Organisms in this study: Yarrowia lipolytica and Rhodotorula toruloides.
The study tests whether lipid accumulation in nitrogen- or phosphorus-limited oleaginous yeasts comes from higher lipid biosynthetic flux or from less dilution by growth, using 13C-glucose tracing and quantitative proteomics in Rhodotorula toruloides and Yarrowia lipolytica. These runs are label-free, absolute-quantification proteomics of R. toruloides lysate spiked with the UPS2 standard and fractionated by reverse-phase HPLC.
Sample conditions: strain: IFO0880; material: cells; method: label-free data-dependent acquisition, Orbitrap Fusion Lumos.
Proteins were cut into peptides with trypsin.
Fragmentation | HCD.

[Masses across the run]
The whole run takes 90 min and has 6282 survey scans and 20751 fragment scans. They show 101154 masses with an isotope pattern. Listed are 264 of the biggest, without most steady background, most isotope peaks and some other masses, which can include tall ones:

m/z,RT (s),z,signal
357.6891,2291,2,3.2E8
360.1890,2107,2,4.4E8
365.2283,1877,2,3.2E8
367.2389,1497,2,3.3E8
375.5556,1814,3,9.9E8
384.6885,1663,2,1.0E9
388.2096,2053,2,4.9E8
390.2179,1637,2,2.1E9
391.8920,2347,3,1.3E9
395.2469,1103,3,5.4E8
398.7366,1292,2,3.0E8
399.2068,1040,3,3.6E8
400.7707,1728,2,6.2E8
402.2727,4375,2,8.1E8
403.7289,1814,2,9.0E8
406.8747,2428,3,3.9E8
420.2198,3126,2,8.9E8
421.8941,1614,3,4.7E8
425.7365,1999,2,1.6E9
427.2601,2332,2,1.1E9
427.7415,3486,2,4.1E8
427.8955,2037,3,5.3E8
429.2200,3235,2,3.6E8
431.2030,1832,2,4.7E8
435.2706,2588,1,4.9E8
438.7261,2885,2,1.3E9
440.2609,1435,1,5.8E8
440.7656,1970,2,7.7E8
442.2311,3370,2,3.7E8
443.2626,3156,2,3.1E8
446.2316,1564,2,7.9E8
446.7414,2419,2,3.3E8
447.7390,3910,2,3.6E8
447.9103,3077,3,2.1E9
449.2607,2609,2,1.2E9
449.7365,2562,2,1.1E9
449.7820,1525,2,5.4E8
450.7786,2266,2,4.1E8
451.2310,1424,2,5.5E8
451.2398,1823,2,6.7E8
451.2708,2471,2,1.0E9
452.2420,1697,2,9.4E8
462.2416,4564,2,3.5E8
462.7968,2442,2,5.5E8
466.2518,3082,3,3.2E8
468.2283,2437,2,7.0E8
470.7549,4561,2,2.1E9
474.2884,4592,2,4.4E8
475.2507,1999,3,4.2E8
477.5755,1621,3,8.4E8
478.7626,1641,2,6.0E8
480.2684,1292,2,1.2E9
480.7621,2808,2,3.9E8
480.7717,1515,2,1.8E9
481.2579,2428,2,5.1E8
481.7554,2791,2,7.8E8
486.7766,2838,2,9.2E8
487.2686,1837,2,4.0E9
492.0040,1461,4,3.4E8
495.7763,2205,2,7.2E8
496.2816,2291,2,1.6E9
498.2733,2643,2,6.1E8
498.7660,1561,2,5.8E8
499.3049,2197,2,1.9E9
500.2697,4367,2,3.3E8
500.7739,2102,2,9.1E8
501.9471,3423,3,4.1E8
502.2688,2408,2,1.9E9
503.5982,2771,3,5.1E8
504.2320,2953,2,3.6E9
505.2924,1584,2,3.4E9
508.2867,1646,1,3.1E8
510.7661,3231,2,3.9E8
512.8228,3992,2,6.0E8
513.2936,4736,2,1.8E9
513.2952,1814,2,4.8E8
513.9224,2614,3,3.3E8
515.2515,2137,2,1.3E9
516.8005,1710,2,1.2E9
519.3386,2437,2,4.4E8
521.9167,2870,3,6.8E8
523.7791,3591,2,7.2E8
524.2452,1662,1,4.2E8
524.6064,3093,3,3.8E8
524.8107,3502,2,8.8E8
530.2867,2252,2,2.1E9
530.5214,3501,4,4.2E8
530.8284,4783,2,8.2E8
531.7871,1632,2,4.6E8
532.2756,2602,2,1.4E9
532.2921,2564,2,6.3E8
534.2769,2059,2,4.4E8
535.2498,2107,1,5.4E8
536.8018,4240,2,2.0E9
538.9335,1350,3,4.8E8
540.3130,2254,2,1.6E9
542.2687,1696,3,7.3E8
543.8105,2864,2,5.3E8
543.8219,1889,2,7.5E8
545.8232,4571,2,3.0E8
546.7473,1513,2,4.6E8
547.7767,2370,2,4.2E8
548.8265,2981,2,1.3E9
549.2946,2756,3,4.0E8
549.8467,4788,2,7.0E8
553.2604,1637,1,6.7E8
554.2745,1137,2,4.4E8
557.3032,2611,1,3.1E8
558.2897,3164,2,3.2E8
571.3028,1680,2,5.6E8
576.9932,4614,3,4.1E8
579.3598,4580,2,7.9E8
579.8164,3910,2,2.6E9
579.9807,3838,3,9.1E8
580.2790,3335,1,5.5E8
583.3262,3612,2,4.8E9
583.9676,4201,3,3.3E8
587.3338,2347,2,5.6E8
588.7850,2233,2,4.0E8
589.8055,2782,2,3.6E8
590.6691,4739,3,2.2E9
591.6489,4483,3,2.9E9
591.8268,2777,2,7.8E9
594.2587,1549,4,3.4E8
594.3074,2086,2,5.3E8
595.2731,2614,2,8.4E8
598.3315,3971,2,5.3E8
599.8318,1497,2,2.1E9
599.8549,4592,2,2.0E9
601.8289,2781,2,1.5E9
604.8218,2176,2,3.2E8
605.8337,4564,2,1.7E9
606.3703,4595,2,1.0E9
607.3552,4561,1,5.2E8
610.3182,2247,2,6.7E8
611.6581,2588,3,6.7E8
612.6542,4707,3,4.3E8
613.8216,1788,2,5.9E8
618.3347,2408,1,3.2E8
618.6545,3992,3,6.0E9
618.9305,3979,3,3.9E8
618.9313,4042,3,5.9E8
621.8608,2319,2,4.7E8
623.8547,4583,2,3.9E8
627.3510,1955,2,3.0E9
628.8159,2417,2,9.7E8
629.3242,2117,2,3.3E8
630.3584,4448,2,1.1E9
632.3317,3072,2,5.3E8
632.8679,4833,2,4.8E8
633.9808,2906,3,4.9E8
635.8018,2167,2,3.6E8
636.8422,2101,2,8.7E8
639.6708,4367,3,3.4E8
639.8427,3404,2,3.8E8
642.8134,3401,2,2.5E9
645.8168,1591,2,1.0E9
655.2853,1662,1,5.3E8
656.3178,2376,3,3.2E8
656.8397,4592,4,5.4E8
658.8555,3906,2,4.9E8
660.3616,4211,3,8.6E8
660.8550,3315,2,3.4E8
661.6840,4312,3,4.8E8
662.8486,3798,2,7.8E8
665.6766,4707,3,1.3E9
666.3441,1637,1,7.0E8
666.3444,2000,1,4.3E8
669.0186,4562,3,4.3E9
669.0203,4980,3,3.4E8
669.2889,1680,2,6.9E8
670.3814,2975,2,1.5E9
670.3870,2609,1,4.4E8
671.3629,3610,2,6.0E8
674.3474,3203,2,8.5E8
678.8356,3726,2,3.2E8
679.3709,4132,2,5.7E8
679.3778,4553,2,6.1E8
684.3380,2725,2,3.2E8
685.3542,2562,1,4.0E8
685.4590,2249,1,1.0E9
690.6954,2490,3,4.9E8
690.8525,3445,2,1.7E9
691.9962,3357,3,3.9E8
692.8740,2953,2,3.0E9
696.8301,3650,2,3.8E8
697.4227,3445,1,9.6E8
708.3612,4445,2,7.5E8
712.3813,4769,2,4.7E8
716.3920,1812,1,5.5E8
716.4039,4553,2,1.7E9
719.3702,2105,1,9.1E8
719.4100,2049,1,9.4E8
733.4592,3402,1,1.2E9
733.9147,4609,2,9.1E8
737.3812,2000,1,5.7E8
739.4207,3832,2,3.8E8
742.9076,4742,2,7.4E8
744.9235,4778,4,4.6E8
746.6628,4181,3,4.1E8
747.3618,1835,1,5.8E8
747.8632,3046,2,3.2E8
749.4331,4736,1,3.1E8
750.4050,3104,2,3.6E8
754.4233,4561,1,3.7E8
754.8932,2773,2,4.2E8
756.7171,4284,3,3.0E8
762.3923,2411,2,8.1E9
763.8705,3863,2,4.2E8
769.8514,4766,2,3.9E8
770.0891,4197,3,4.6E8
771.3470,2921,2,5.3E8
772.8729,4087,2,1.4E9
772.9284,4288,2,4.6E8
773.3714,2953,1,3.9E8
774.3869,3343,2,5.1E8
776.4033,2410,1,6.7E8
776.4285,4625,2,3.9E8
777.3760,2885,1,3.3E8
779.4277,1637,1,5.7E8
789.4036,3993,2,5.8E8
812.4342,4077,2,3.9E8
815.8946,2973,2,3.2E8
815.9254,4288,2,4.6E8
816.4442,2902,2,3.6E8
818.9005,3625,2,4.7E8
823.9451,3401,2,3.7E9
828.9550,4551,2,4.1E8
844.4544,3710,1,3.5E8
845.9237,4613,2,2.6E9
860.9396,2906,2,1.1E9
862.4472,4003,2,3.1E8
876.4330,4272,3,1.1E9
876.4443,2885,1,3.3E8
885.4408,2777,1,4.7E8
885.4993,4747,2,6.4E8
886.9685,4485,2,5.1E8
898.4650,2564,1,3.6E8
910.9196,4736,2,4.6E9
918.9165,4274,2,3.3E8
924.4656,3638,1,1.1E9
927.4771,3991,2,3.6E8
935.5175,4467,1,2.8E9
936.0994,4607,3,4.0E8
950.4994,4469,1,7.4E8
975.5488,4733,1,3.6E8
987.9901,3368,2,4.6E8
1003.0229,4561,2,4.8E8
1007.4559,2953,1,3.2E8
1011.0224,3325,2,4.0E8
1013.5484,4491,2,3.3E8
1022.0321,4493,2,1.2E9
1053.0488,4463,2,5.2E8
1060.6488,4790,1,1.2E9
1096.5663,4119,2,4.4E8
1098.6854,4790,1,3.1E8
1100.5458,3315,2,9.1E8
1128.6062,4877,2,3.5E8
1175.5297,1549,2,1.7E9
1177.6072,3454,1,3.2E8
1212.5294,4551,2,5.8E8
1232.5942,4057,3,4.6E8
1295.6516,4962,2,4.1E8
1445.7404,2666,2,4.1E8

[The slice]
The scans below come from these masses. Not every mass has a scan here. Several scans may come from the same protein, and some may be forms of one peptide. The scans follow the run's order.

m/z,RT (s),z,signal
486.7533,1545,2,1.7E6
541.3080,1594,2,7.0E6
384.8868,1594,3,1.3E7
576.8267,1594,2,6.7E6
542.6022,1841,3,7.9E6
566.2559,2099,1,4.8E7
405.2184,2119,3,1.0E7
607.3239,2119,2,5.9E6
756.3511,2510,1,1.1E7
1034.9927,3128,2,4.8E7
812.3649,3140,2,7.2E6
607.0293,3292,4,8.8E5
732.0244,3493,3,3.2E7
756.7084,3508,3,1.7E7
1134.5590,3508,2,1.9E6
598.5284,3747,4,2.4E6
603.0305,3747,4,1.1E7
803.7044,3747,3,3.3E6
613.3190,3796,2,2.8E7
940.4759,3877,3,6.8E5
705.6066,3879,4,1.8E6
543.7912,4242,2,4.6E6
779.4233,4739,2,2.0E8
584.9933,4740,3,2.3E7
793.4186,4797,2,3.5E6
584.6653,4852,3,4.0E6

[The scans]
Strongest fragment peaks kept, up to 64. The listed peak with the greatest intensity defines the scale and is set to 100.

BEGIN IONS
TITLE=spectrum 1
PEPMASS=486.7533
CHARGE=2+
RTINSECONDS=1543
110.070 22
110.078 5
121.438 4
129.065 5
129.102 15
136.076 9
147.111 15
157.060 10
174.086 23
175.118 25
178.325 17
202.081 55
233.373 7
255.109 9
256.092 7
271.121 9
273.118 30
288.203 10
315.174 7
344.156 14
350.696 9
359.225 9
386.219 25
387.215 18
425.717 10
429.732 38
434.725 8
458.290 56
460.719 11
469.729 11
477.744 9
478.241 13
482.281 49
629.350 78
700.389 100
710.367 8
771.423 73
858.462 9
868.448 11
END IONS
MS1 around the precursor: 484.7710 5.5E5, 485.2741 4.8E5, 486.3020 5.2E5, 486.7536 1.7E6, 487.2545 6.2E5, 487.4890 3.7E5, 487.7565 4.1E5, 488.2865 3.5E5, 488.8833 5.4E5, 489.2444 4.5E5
Top candidate: NSAAFGHLR, very high, 99%
Ion assignments:
y1	175.12
y2	288.20
y4	482.28
y5	629.35
y5++	315.17
y6	700.39
y6++	350.70
y7	771.42
y7++	386.22
y8	858.46
y8++	429.73
b2	202.08
b3	273.12
b4	344.16
b3-H2O	255.11
b3-NH3	256.09
a2	174.09
precursor-H2O++	477.74
precursor-NH3++	478.24
immonium H	110.07

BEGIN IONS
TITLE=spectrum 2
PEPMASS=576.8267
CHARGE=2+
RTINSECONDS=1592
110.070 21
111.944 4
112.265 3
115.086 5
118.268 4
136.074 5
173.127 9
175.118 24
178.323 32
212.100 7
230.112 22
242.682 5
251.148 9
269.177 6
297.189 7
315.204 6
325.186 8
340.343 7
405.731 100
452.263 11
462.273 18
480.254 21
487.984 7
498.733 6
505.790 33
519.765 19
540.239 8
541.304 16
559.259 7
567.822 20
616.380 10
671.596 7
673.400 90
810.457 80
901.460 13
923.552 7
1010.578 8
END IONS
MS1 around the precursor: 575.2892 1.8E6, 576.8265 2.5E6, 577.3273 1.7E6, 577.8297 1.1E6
Top candidate: AASIHGQTLVR, very high, 99%
Ion assignments:
y1	175.12
y5	616.38
y6	673.40
y7	810.46
y7++	405.73
y8	923.55
y8++	462.27
y9	1010.58
y9++	505.79
y10++	541.30
b3	230.11
b5	480.25
b3-H2O	212.10
b4-H2O	325.19
a2	115.09
a5	452.26
precursor-H2O++	567.82
internal IH	251.15
immonium H	110.07

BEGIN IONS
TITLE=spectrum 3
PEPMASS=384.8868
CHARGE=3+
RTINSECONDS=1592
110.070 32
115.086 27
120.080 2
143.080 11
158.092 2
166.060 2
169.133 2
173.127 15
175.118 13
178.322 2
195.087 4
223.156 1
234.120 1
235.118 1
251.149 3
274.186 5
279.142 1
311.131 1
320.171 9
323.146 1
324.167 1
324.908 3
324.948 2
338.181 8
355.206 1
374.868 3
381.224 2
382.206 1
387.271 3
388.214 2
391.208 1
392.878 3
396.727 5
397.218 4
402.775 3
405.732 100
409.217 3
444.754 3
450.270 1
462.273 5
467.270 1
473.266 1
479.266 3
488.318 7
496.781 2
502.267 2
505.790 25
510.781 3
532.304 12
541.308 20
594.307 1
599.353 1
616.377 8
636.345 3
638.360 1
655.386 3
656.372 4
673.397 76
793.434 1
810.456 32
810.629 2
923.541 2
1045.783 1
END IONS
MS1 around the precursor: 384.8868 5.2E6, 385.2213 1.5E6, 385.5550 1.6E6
Same neutral mass as scan 2, at another charge and at about the same time. Shared peaks include that scan's y5, y6, y7, y7++, y8, y8++, y9++ and y10++.
Top candidate: AASIHGQTLVR, very high, 99%
Ion assignments:
y1	175.12
y2	274.19
y3	387.27
y4	488.32
y5	616.38
y6	673.40
y7	810.46
y7++	405.73
y8	923.54
y8++	462.27
y9++	505.79
y10++	541.31
b2	143.08
y1-NH3	158.09
y5-NH3	599.35
y6-H2O	655.39
y6-NH3	656.37
y7-NH3	793.43
y7-H2O++	396.73
y7-NH3++	397.22
y9-H2O++	496.78
y10-H2O++	532.30
b7-H2O++	324.17
a2	115.09
internal HG	195.09
internal IH-CO	223.16
internal IH	251.15
internal SIH-H2O	320.17
internal HGQ	323.15
internal SIH	338.18
internal ASIH	409.22
immonium H	110.07

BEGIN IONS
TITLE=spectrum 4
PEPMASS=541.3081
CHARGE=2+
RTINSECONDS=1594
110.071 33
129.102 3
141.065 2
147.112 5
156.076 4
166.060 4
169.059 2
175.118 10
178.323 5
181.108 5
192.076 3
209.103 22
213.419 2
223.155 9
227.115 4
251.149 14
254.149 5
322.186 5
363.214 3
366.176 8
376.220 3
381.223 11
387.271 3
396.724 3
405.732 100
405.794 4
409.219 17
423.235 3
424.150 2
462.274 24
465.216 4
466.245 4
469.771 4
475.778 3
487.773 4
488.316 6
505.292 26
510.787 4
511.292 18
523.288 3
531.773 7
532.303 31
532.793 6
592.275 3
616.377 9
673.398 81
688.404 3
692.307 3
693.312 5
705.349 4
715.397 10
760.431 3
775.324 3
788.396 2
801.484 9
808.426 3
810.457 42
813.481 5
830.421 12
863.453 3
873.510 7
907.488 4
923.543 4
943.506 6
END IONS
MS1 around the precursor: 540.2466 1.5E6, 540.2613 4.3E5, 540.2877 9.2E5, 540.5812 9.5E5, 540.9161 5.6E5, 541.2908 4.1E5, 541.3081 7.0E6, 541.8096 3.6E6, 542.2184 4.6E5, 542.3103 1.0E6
Relative to scan 3, the neutral mass is about 71.04 Da lighter. The two peak together, so the shorter may have broken off the longer in the ion source. Shared peaks include that scan's y3, y4, y5, y6, y7, y7++, y8 and y8++.
Top candidate: ASIHGQTLVR, very high, 99%
Ion assignments:
y1	175.12
y3	387.27
y4	488.32
y5	616.38
y6	673.40
y7	810.46
y7++	405.73
y8	923.54
y8++	462.27
b4	409.22
b5	466.25
b8	808.43
y7-H2O++	396.72
b2-H2O	141.07
b3-H2O	254.15
a4	381.22
precursor-H2O++	532.30
precursor-NH3++	532.79
internal IH-CO	223.16
internal IH	251.15
immonium H	110.07

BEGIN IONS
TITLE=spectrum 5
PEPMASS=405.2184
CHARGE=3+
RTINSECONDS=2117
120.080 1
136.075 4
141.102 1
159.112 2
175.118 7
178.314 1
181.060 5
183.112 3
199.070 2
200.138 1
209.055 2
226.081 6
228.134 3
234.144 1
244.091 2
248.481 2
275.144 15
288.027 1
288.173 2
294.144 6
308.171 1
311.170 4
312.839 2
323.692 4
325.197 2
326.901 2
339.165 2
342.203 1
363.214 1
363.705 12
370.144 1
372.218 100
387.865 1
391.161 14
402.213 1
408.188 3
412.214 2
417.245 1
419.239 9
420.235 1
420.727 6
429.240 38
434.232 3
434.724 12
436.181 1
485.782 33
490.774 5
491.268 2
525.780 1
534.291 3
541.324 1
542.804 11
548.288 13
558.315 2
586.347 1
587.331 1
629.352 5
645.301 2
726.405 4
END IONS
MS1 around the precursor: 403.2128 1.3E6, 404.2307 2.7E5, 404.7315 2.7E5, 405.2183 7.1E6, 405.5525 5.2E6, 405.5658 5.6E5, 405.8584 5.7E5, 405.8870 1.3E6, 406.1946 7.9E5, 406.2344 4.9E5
Top candidate: ENLNPARPFR, very high, 99%
Ion assignments:
y1	175.12
y3	419.24
y4++	288.17
y5++	323.69
y6++	372.22
y7++	429.24
y8++	485.78
y9++	542.80
b2	244.09
y3-NH3	402.21
y4-NH3	558.32
y5-NH3	629.35
y6-NH3	726.41
y6-NH3++	363.71
y7-NH3++	420.73
y9-NH3++	534.29
b2-H2O	226.08
b3-H2O	339.17
internal NL-CO	200.14
internal NL	228.13
internal PAR	325.20
immonium F	120.08

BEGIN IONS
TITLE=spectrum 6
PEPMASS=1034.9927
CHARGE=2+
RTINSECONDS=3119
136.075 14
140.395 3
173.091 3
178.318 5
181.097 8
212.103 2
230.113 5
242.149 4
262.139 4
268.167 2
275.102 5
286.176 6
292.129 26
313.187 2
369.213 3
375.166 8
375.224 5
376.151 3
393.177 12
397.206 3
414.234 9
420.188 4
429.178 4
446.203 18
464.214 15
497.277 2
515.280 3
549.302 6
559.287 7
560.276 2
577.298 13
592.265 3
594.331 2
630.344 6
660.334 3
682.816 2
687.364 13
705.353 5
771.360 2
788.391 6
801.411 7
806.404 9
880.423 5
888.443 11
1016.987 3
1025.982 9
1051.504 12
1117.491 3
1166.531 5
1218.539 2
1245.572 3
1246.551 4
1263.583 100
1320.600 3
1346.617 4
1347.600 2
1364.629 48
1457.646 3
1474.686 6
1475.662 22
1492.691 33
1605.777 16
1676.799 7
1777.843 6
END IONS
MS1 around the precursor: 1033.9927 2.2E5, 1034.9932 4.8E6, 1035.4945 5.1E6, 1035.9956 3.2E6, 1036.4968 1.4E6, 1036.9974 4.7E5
Top candidate: YQTAIQTPDYSNGPSALDK, very high, 99%
Ion assignments:
y2	262.14
y3	375.22
y6	630.34
y7	687.36
y8	801.41
y9	888.44
y10	1051.50
y11	1166.53
y12	1263.58
y13	1364.63
y13++	682.82
y14	1492.69
y15	1605.78
y16	1676.80
y17	1777.84
b2	292.13
b3	393.18
b4	464.21
b5	577.30
b6	705.35
b7	806.40
y5-H2O	515.28
y12-H2O	1245.57
y12-NH3	1246.55
y13-H2O	1346.62
y13-NH3	1347.60
y14-H2O	1474.69
y14-NH3	1475.66
y17-H2O++	880.42
b2-NH3	275.10
b3-H2O	375.17
b3-NH3	376.15
b4-H2O	446.20
b5-H2O	559.29
b5-NH3	560.28
b7-H2O	788.39
a5	549.30
precursor-H2O++	1025.98
internal TA	173.09
internal QT-H2O	212.10
internal QT	230.11
internal IQ	242.15
internal TAI-H2O	268.17
internal TAI	286.18
internal AIQ	313.19
internal PSAL	369.21
internal QTAI	414.23
immonium Y	136.08

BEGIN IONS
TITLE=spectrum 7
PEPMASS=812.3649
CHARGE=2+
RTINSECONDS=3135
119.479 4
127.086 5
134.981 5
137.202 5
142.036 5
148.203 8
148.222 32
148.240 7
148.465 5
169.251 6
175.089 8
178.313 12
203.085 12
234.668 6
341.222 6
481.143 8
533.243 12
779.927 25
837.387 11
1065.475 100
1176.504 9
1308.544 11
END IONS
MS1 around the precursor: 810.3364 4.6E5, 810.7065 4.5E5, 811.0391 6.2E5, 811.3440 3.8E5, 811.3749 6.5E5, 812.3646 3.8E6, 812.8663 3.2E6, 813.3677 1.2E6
Top candidate: AMLDQPMGNGGETFR, high, 90%
Ion assignments:
y8	837.39
y10	1065.48
y10++	533.24
b2	203.09
y11-NH3	1176.50
a2	175.09

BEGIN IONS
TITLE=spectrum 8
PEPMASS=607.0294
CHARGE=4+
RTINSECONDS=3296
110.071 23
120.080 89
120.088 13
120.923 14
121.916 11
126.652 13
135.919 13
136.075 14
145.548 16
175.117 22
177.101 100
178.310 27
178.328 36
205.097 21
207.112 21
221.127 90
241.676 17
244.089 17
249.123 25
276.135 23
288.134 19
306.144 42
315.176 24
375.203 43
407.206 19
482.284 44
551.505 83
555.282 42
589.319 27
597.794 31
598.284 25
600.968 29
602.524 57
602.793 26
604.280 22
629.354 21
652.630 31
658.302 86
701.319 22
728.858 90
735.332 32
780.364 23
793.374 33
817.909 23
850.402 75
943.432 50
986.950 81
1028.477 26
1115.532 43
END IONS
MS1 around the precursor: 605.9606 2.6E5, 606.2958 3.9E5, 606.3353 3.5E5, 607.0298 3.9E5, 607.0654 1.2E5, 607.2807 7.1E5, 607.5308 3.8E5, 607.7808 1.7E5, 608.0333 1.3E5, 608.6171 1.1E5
Against scan 1, the neutral mass is about 1452.60 Da heavier. Shared peaks include that scan's y1, y4, y5 and y5++.
Top candidate: GFTFSGENESM(ox)LHNSAAFGHLR, very high, 99%
Ion assignments:
y1	175.12
y4	482.28
y5	629.35
y5++	315.18
y10++	555.28
y13++	728.86
y14++	793.37
y15++	850.40
y17++	943.43
y18++	986.95
y18+++	658.30
b2	205.10
b3	306.14
b3-H2O	288.13
a2	177.10
precursor-H2O++++	602.52
internal FT-CO	221.13
internal FT	249.12
internal AFG	276.14
immonium H	110.07
immonium F	120.08

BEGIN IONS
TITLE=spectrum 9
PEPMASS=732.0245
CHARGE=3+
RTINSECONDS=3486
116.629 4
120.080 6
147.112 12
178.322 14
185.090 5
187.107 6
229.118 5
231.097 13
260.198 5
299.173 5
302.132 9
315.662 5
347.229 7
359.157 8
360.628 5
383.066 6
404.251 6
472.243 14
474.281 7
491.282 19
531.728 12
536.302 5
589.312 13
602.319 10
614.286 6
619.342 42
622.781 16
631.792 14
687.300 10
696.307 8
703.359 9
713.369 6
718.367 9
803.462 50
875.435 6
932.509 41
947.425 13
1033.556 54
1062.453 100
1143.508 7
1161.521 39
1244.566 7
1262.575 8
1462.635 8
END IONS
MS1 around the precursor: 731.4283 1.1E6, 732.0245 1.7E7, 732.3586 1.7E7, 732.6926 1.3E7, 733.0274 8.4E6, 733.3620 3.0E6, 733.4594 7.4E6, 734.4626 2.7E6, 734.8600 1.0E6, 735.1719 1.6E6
Top candidate: ARVFDNEDDVTEAIQSGSIK, very high, 99%
Ion assignments:
y1	147.11
y2	260.20
y3	347.23
y4	404.25
y5	491.28
y6	619.34
y8	803.46
y9	932.51
y10	1033.56
b4	474.28
b5	589.31
b6	703.36
b8	947.43
b9	1062.45
b9++	531.73
b10	1161.52
b11	1262.58
b11++	631.79
b12++	696.31
b13	1462.64
y6-NH3	602.32
b10-H2O	1143.51
b11-H2O	1244.57
b11-H2O++	622.78
b12-H2O++	687.30
internal TE	231.10
immonium F	120.08

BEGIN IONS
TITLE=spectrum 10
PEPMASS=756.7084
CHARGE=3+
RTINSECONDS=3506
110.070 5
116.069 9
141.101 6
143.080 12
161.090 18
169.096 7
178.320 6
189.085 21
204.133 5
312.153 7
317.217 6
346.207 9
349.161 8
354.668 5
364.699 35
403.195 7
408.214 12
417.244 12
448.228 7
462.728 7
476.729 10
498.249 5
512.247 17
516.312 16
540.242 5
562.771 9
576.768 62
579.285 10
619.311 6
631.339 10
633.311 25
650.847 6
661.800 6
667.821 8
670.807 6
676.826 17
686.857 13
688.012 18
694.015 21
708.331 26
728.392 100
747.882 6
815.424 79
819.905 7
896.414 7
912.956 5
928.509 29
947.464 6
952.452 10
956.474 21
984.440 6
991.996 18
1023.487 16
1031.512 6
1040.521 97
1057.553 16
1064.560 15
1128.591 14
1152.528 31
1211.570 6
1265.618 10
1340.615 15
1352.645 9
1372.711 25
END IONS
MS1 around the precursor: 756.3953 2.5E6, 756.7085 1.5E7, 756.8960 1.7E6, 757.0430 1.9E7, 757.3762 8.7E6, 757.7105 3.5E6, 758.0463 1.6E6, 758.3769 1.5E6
Top candidate: STPASSVHEPFAELSPDVAAQK, very high, 99%
Ion assignments:
y3	346.21
y4	417.24
y5	516.31
y6	631.34
y7	728.39
y7++	364.70
y8	815.42
y8++	408.21
y9	928.51
y10	1057.55
y11	1128.59
y13	1372.71
y13++	686.86
y15++	819.91
y17++	912.96
y18++	956.47
y19++	992.00
y20++	1040.52
y20+++	694.02
b2	189.09
b9	896.41
b12	1211.57
b13	1340.62
b13++	670.81
y18-H2O++	947.46
y20-H2O++	1031.51
b13-H2O++	661.80
a2	161.09
internal PA-CO	141.10
internal AA	143.08
internal PA	169.10
internal PDV	312.15
internal PASSVH	579.29
immonium H	110.07

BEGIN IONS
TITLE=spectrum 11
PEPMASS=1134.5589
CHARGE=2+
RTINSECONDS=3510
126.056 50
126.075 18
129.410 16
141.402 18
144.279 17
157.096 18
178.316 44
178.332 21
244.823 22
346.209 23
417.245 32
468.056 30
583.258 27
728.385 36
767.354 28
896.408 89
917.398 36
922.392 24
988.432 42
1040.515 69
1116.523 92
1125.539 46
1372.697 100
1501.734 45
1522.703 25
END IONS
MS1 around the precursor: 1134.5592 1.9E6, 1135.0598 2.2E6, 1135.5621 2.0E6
Same neutral mass as scan 10, at another charge and at about the same time. Recurring here: scan 10's b9, y3, y4, y7, y13 and y20++.
Top candidate: STPASSVHEPFAELSPDVAAQK, high, 90%
Ion assignments:
y3	346.21
y4	417.25
y7	728.39
y13	1372.70
y14	1501.73
y20++	1040.52
b8	767.35
b9	896.41
b15-H2O	1522.70
precursor-H2O++	1125.54

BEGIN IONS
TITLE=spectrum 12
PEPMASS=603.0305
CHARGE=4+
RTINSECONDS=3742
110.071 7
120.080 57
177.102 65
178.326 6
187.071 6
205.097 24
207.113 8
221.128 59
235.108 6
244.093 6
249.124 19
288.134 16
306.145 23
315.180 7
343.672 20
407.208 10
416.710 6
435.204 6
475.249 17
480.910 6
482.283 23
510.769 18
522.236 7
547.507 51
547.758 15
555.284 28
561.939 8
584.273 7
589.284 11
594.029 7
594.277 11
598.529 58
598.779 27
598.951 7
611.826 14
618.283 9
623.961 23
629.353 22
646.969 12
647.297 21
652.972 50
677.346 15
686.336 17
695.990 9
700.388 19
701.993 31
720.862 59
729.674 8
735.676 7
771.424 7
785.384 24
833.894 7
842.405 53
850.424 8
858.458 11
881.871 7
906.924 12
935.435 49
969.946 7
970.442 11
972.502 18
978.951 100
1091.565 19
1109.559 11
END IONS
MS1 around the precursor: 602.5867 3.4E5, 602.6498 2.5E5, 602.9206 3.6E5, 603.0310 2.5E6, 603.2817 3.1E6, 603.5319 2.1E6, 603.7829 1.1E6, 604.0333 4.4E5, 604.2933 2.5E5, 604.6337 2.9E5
Compared with scan 8, this peptide measures about 16.00 Da lighter. Recurring here: that scan's b2, b3, y4, y5, y5++ and y10++. Moved by the same mass, divided by the ion's charge: scan 8's y13++ to 720.86, y14++ to 785.38, y15++ to 842.41, y17++ to 935.44, y18++ to 978.95.
Top candidate: GFTFSGENESMLHNSAAFGHLR, very high, 99%
Ion assignments:
y4	482.28
y5	629.35
y5++	315.18
y6	700.39
y7	771.42
y8	858.46
y9	972.50
y10	1109.56
y10++	555.28
y11++	611.83
y12++	677.35
y13++	720.86
y13+++	480.91
y14++	785.38
y15++	842.41
y15+++	561.94
y16++	906.92
y17++	935.44
y17+++	623.96
y18++	978.95
y18+++	652.97
y19+++	701.99
y20+++	735.68
b2	205.10
b3	306.15
y15-NH3++	833.89
y18-H2O++	969.95
y18-NH3++	970.44
b3-H2O	288.13
b4-H2O	435.20
b5-H2O	522.24
b17-H2O++	881.87
a2	177.10
precursor-H2O++++	598.53
precursor-NH3++++	598.78
internal GE	187.07
internal FS-CO	207.11
internal FT-CO	221.13
internal FS	235.11
internal EN	244.09
internal FT	249.12
immonium H	110.07
immonium F	120.08

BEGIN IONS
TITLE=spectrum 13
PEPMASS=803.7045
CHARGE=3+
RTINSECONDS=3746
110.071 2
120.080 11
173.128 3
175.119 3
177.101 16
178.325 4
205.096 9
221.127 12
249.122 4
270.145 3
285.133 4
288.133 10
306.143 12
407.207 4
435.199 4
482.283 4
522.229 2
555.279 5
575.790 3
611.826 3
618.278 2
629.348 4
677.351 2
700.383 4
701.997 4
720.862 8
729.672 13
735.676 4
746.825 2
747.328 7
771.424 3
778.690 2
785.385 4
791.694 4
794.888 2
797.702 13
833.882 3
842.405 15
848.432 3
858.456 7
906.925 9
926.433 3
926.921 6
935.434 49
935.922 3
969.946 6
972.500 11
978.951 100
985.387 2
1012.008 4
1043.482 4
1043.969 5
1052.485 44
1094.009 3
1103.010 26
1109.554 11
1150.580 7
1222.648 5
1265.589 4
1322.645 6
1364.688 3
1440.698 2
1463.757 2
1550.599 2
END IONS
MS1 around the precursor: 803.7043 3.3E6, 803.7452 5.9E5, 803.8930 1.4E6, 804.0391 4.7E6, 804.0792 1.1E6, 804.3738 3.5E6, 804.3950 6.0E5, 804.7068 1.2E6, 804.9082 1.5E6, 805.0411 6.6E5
The same neutral mass as scan 12, at another charge and at about the same time. Shared peaks include that scan's y13++, y14++, y15++, y16++, y17++, y18++, y19+++ and y20+++.
Top candidate: GFTFSGENESMLHNSAAFGHLR, very high, 99%
Ion assignments:
y1	175.12
y4	482.28
y5	629.35
y6	700.38
y7	771.42
y8	858.46
y9	972.50
y10	1109.55
y10++	555.28
y11	1222.65
y11++	611.83
y12++	677.35
y13	1440.70
y13++	720.86
y14++	785.39
y15++	842.41
y16++	906.93
y17++	935.43
y18++	978.95
y19++	1052.49
y19+++	702.00
y20++	1103.01
y20+++	735.68
b2	205.10
b3	306.14
y15-NH3++	833.88
y17-H2O++	926.43
y17-NH3++	926.92
y18-H2O++	969.95
y19-H2O++	1043.48
y19-NH3++	1043.97
y20-H2O++	1094.01
b3-H2O	288.13
b4-H2O	435.20
b5-H2O	522.23
a2	177.10
precursor-H2O+++	797.70
internal FT-CO	221.13
internal FT	249.12
immonium H	110.07
immonium F	120.08

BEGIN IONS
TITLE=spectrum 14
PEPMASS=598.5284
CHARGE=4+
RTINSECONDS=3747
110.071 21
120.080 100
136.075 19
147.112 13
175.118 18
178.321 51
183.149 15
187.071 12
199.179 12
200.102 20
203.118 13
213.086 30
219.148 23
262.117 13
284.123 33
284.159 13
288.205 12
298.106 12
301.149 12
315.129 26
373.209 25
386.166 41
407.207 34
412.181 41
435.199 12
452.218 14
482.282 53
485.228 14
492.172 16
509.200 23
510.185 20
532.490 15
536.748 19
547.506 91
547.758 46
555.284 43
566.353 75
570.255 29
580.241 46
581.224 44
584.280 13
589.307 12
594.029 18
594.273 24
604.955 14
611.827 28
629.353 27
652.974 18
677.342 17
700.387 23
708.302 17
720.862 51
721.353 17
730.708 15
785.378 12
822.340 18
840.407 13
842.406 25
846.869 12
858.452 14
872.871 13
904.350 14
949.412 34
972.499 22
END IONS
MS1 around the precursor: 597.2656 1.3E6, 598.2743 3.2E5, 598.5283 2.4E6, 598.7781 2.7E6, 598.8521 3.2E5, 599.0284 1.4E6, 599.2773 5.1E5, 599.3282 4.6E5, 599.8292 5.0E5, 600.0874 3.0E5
Top candidate: GFTFS(-h2o)GENESMLHNSAAFGHLR, very low, 35%; or GFTFSGE(-h2o)NESMLHNSAAFGHLR, very low, 30%; or GFT(-h2o)FSGENESMLHNSAAFGHLR, very low, 25%
Ion assignments (best match):
y1	175.12
y2	288.21
y4	482.28
y5	629.35
y6	700.39
y8	858.45
y9	972.50
y10++	555.28
y11++	611.83
y12++	677.34
y13++	720.86
y14++	785.38
y15++	842.41
y16+++	604.96
y20++++	547.51
b7	708.30
b8	822.34
b4-H2O	435.20
b17-H2O++	872.87
precursor-H2O++++	594.03
precursor-NH3++++	594.27
immonium H	110.07
immonium F	120.08
y20++++ 13C	547.76

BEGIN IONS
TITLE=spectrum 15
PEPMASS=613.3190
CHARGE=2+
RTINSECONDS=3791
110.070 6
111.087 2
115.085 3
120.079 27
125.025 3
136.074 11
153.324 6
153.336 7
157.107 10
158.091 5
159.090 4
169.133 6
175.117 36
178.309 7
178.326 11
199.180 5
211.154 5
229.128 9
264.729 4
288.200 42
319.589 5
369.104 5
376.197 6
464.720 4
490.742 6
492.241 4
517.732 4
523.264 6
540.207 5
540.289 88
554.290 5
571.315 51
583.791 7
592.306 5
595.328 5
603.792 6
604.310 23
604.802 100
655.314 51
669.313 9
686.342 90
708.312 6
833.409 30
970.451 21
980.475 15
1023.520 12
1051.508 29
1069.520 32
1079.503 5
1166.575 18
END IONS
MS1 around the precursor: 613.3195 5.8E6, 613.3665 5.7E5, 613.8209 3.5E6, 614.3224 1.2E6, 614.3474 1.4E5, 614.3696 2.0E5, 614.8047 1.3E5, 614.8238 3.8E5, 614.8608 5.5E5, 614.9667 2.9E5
Top candidate: RVSIDDFFAR, very high, 99%
Ion assignments:
y1	175.12
y4	540.29
y5	655.31
y8	970.45
y9	1069.52
b5	571.32
b6	686.34
b7	833.41
b8	980.48
b8++	490.74
b9	1051.51
y1-H2O	157.11
y1-NH3	158.09
y2-NH3	229.13
y3-NH3	376.20
y4-NH3	523.26
b5-NH3	554.29
b6-NH3	669.31
a9	1023.52
precursor-H2O++	604.31
precursor-NH3++	604.80
immonium F	120.08

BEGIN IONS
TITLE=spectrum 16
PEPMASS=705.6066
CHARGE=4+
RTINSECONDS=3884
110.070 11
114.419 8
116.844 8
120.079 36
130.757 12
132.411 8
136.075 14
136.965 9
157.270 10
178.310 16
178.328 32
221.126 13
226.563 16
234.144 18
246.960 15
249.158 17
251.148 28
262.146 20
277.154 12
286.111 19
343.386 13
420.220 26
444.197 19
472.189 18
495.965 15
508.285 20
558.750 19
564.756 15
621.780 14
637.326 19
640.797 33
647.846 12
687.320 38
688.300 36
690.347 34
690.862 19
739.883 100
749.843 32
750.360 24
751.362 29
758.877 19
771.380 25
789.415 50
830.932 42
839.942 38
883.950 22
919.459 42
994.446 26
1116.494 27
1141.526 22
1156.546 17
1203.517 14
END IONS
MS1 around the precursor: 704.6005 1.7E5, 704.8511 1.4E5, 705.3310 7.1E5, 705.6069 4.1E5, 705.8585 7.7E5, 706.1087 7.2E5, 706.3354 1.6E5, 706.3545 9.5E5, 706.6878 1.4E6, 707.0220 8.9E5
Top candidate: HLSPPSSASRPYVVVTFDQNEFVSR, high, 90%
Ion assignments:
y2	262.15
y4	508.29
y5	637.33
y6	751.36
y8	994.45
y9	1141.53
y10++	621.78
b2	251.15
b13++	690.35
b14++	739.88
b15++	789.42
b16++	839.94
b21++	1156.55
b21+++	771.38
b16-H2O++	830.93
immonium H	110.07
immonium F	120.08
immonium Y	136.08

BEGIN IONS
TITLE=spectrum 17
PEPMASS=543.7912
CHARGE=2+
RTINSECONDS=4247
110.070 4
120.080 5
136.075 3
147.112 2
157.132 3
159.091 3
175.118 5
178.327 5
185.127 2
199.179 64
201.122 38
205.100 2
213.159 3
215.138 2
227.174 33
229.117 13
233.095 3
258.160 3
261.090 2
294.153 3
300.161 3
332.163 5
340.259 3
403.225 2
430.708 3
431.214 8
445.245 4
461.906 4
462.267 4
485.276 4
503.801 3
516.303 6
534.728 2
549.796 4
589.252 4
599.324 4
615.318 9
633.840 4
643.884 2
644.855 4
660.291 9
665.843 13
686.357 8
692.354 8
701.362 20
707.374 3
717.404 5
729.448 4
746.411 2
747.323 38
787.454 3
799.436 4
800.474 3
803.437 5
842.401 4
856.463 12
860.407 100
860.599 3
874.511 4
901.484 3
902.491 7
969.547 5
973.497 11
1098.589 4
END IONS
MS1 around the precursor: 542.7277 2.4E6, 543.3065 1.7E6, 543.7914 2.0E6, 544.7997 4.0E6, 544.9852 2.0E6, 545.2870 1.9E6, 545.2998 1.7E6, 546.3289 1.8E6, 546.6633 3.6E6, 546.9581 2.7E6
Top candidate: IILSAC(nem)WR, high, 90%
Ion assignments:
y1	175.12
y3	589.25
y4	660.29
y5	747.32
y6	860.41
y6++	430.71
y7	973.50
b2	227.17
b3	340.26
y6-H2O	842.40
a2	199.18
internal LS	201.12
immonium W	159.09
Probably mixed in: DLATMELGLSHSLSR, charge 3, m/z 543.95; its peaks: b2 229.12, y4 462.27, y5 599.32, y6 686.36, y7 799.44, y8 856.46, y9 969.55, y10 1098.59

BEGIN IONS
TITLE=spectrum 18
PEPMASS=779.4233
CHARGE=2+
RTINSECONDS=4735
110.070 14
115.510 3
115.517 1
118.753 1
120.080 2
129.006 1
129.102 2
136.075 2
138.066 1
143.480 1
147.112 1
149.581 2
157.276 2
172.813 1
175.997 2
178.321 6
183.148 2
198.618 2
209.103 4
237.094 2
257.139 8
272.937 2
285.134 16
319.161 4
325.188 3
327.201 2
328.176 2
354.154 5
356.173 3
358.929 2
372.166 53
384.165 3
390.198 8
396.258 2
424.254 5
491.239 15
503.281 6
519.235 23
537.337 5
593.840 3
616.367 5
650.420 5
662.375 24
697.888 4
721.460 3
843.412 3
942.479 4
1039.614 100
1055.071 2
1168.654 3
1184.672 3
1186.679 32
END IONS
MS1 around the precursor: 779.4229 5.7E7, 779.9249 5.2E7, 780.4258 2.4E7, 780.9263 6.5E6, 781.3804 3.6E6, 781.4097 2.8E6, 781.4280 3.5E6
Top candidate: YAHFPINVIIAGDK, very high, 99%
Ion assignments:
y1	147.11
y3	319.16
y4	390.20
y5	503.28
y6	616.37
y10	1039.61
y11	1186.68
y11++	593.84
y12++	662.38
y13++	697.89
b3	372.17
b4	519.24
b7	843.41
b8	942.48
b10	1168.65
y1-H2O	129.10
b3-H2O	354.15
a4	491.24
internal AH	209.10
internal HF-CO	257.14
internal HF	285.13
internal PIN	325.19
internal INV	327.20
internal AHF	356.17
internal PINV	424.25
internal PINVI	537.34
internal PINVII	650.42
immonium H	110.07
immonium F	120.08
immonium Y	136.08

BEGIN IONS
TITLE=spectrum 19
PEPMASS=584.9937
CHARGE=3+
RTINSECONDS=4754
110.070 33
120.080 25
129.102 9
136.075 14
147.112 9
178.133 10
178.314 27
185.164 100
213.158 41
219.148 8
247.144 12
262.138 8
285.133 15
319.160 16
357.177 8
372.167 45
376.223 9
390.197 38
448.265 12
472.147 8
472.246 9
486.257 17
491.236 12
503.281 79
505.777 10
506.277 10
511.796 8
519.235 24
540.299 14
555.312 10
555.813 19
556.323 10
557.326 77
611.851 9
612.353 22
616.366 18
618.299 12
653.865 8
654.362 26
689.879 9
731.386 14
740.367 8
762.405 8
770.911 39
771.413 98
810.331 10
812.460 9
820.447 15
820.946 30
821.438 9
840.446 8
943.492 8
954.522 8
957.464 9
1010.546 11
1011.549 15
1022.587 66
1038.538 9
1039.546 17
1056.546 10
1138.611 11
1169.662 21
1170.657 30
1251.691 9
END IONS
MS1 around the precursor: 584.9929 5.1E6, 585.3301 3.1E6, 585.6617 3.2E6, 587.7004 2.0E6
Against scan 18, this peptide measures about 195.13 Da heavier. The two peak together, so the shorter may have broken off the longer in the ion source. Recurring here: scan 18's y1, y3, y4, y5 and y6. Moved by the same mass: that scan's b7 to 1038.54 (b9 here).
Top candidate: LVYAHFPIN(-nh3)VIIAGDK, moderate, 75%
Ion assignments:
y1	147.11
y2	262.14
y3	319.16
y4	390.20
y5	503.28
y6	616.37
y10	1022.59
y10++	511.80
y11	1169.66
y12++	653.87
y14++	770.91
y15++	820.45
b2	213.16
b3	376.22
b6	731.39
b9	1038.54
y1-H2O	129.10
y5-NH3	486.26
y14-NH3++	762.41
a2	185.16
a9	1010.55
internal HF	285.13
internal IAGD	357.18
internal YAH	372.17
internal YAHF	519.24
immonium H	110.07
immonium F	120.08
immonium Y	136.08

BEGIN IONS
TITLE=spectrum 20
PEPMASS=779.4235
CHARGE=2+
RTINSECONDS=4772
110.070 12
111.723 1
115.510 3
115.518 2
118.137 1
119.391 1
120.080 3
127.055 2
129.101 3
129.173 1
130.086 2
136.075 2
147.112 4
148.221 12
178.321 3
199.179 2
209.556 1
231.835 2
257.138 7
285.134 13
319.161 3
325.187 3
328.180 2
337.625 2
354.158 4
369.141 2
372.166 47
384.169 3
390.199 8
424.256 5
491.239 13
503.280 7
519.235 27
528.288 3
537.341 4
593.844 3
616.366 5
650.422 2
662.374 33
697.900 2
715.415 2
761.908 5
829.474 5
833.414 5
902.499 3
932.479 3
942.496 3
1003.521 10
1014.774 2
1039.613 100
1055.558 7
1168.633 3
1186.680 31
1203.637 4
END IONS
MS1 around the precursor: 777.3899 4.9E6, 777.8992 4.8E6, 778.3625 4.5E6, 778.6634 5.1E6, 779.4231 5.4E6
Same precursor as scan 18. Recurring here: scan 18's y4, y5, y6, y10, y11, y11++, y12++ and y13++.
Top candidate: YAHFPINVIIAGDK, very high, 99%
Ion assignments:
y1	147.11
y3	319.16
y4	390.20
y5	503.28
y6	616.37
y8	829.47
y10	1039.61
y11	1186.68
y11++	593.84
y12++	662.37
y13++	697.90
b3	372.17
b4	519.24
b8	942.50
b9	1055.56
b9++	528.29
b10	1168.63
y1-H2O	129.10
y1-NH3	130.09
b3-H2O	354.16
a4	491.24
internal HF-CO	257.14
internal HF	285.13
internal PIN	325.19
internal PINV	424.26
internal PINVI	537.34
internal PINVII	650.42
immonium H	110.07
immonium F	120.08
immonium Y	136.08

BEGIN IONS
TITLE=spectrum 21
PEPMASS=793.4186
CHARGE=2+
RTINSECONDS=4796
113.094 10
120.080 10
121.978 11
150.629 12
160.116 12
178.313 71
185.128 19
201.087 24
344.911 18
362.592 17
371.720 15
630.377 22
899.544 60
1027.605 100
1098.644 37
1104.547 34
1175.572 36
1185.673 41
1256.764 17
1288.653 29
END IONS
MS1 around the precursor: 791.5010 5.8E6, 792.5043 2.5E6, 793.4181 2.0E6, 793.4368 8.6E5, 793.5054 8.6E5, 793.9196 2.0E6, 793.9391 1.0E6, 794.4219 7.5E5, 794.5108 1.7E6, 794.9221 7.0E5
Top candidate: EAEASAGAGVIGLVWR, high, 90%
Ion assignments:
y5	630.38
y8	899.54
y10	1027.61
y11	1098.64
y12	1185.67
b2	201.09

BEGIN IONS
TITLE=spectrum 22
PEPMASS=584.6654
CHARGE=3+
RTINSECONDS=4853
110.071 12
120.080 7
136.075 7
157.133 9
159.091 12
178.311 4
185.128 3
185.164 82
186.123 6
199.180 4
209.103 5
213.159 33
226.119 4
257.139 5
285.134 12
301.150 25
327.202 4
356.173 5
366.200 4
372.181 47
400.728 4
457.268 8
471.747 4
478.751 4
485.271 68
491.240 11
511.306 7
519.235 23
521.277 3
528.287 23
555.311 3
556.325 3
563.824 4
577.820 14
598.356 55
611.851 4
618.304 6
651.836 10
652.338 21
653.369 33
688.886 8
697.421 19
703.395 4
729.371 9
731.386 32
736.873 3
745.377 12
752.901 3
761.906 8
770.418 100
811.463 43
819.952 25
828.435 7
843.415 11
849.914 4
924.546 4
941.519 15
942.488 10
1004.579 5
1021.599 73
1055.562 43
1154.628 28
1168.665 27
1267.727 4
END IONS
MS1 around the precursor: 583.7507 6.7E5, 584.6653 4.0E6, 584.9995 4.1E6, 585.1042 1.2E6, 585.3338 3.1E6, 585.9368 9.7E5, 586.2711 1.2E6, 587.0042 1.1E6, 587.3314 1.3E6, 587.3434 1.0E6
Top candidate: LVYAHFPINVIIAGD(-h2o)K, high, 90%
Ion assignments:
y3	301.15
y4	372.18
y5	485.27
y6	598.36
y7	697.42
y8	811.46
y9	924.55
y10	1021.60
y10++	511.31
y11	1168.67
y12++	653.37
y13++	688.89
y14++	770.42
y15++	819.95
b2	213.16
b6	731.39
b6++	366.20
b7	828.44
b8	941.52
b9	1055.56
b9++	528.29
b10	1154.63
b10++	577.82
b11	1267.73
y2-H2O	226.12
y10-NH3	1004.58
y14-NH3++	761.91
a2	185.16
a6	703.40
internal IA-CO	157.13
internal IA	185.13
internal AH	209.10
internal HF-CO	257.14
internal HF	285.13
internal INV	327.20
internal AHF	356.17
internal YAHF	519.24
immonium H	110.07
immonium F	120.08
immonium Y	136.08

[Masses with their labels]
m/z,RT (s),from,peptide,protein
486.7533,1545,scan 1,NSAAFGHLR,AGC/Akt protein kinase (A0A0K3CF61)
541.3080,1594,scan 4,ASIHGQTLVR,BY PROTMAP: gi|647397136|emb|CDR39931.1| RHTO0S04e12200g1_1 [Rhodosporidium toruloides] (A0A0K3CJT5)
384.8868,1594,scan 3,AASIHGQTLVR,BY PROTMAP: gi|647397136|emb|CDR39931.1| RHTO0S04e12200g1_1 [Rhodosporidium toruloides] (A0A0K3CJT5)
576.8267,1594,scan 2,AASIHGQTLVR,BY PROTMAP: gi|647397136|emb|CDR39931.1| RHTO0S04e12200g1_1 [Rhodosporidium toruloides] (A0A0K3CJT5)
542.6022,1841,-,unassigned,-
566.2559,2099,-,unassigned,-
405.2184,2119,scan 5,ENLNPARPFR,Proteophosphoglycan ppg4 (A0A0K3CCI4)
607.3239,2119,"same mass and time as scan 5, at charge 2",ENLNPARPFR,Proteophosphoglycan ppg4 (A0A0K3CCI4)
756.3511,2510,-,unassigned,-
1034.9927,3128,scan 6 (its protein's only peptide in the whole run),YQTAIQTPDYSNGPSALDK,4Fe-4S ferredoxin-type domain-containing protein (A0A2T0A5H5) (rests on one peptide)
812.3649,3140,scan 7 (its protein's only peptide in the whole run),AMLDQPMGNGGETFR,Uncharacterized protein (A0A0K3CNS3) (rests on one peptide)
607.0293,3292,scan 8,GFTFSGENESM(ox)LHNSAAFGHLR,AGC/Akt protein kinase (A0A0K3CF61)
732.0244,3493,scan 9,ARVFDNEDDVTEAIQSGSIK,dihydroxy-acid dehydratase (A0A0K3CMD9)
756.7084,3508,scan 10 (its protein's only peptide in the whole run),STPASSVHEPFAELSPDVAAQK,non-specific serine/threonine protein kinase (A0A0K3CT02) (rests on one peptide)
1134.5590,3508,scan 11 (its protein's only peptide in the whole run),STPASSVHEPFAELSPDVAAQK,non-specific serine/threonine protein kinase (A0A0K3CT02) (rests on one peptide)
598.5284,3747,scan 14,GFTFS(-h2o)GENESMLHNSAAFGHLR (site uncertain),AGC/Akt protein kinase (A0A0K3CF61)
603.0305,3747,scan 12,GFTFSGENESMLHNSAAFGHLR,AGC/Akt protein kinase (A0A0K3CF61)
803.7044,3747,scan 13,GFTFSGENESMLHNSAAFGHLR,AGC/Akt protein kinase (A0A0K3CF61)
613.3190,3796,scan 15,RVSIDDFFAR,Proteophosphoglycan ppg4 (A0A0K3CCI4)
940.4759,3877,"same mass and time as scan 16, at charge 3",HLSPPSSASRPYVVVTFDQNEFVSR,AGC/Akt protein kinase (A0A0K3CF61)
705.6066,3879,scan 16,HLSPPSSASRPYVVVTFDQNEFVSR,AGC/Akt protein kinase (A0A0K3CF61)
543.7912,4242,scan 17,IILSAC(nem)WR,Proteophosphoglycan ppg4 (A0A0K3CCI4)
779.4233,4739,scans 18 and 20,YAHFPINVIIAGDK,BY PROTMAP: gi|647397136|emb|CDR39931.1| RHTO0S04e12200g1_1 [Rhodosporidium toruloides] (A0A0K3CJT5)
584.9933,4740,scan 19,LVYAHFPIN(-nh3)VIIAGDK (uncertain),"BY PROTMAP: gi|647397136|emb|CDR39931.1| RHTO0S04e12200g1_1 [Rhodosporidium toruloides] (A0A0K3CJT5), if the peptide is right"
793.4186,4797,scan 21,EAEASAGAGVIGLVWR,Proteophosphoglycan ppg4 (A0A0K3CCI4)
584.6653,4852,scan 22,LVYAHFPINVIIAGD(-h2o)K,BY PROTMAP: gi|647397136|emb|CDR39931.1| RHTO0S04e12200g1_1 [Rhodosporidium toruloides] (A0A0K3CJT5)

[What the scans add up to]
- Scans 1, 8, 12, 13, 14 and 16: 3 peptides of AGC/Akt protein kinase (FGENESH: predicted gene_6.376, A0A0K3CF61). These scans cover residues 119-143 and 757-778 of its 815 residues.
- Scans 2, 3, 4, 18, 20 and 22: 4 peptides of BY PROTMAP: gi|647397136|emb|CDR39931.1| RHTO0S04e12200g1_1 [Rhodosporidium toruloides] (FGENESH: predicted gene_8.481, A0A0K3CJT5). These scans cover residues 100-115 and 164-174 of its 200 residues. Scan 19 may belong here too.
- Scans 5, 15, 17 and 21: 4 peptides of Proteophosphoglycan ppg4 (FGENESH: predicted gene_1.732, A0A0K3CCI4). These scans cover residues 464-473, 623-638, 806-813 and 1036-1045 of its 1587 residues.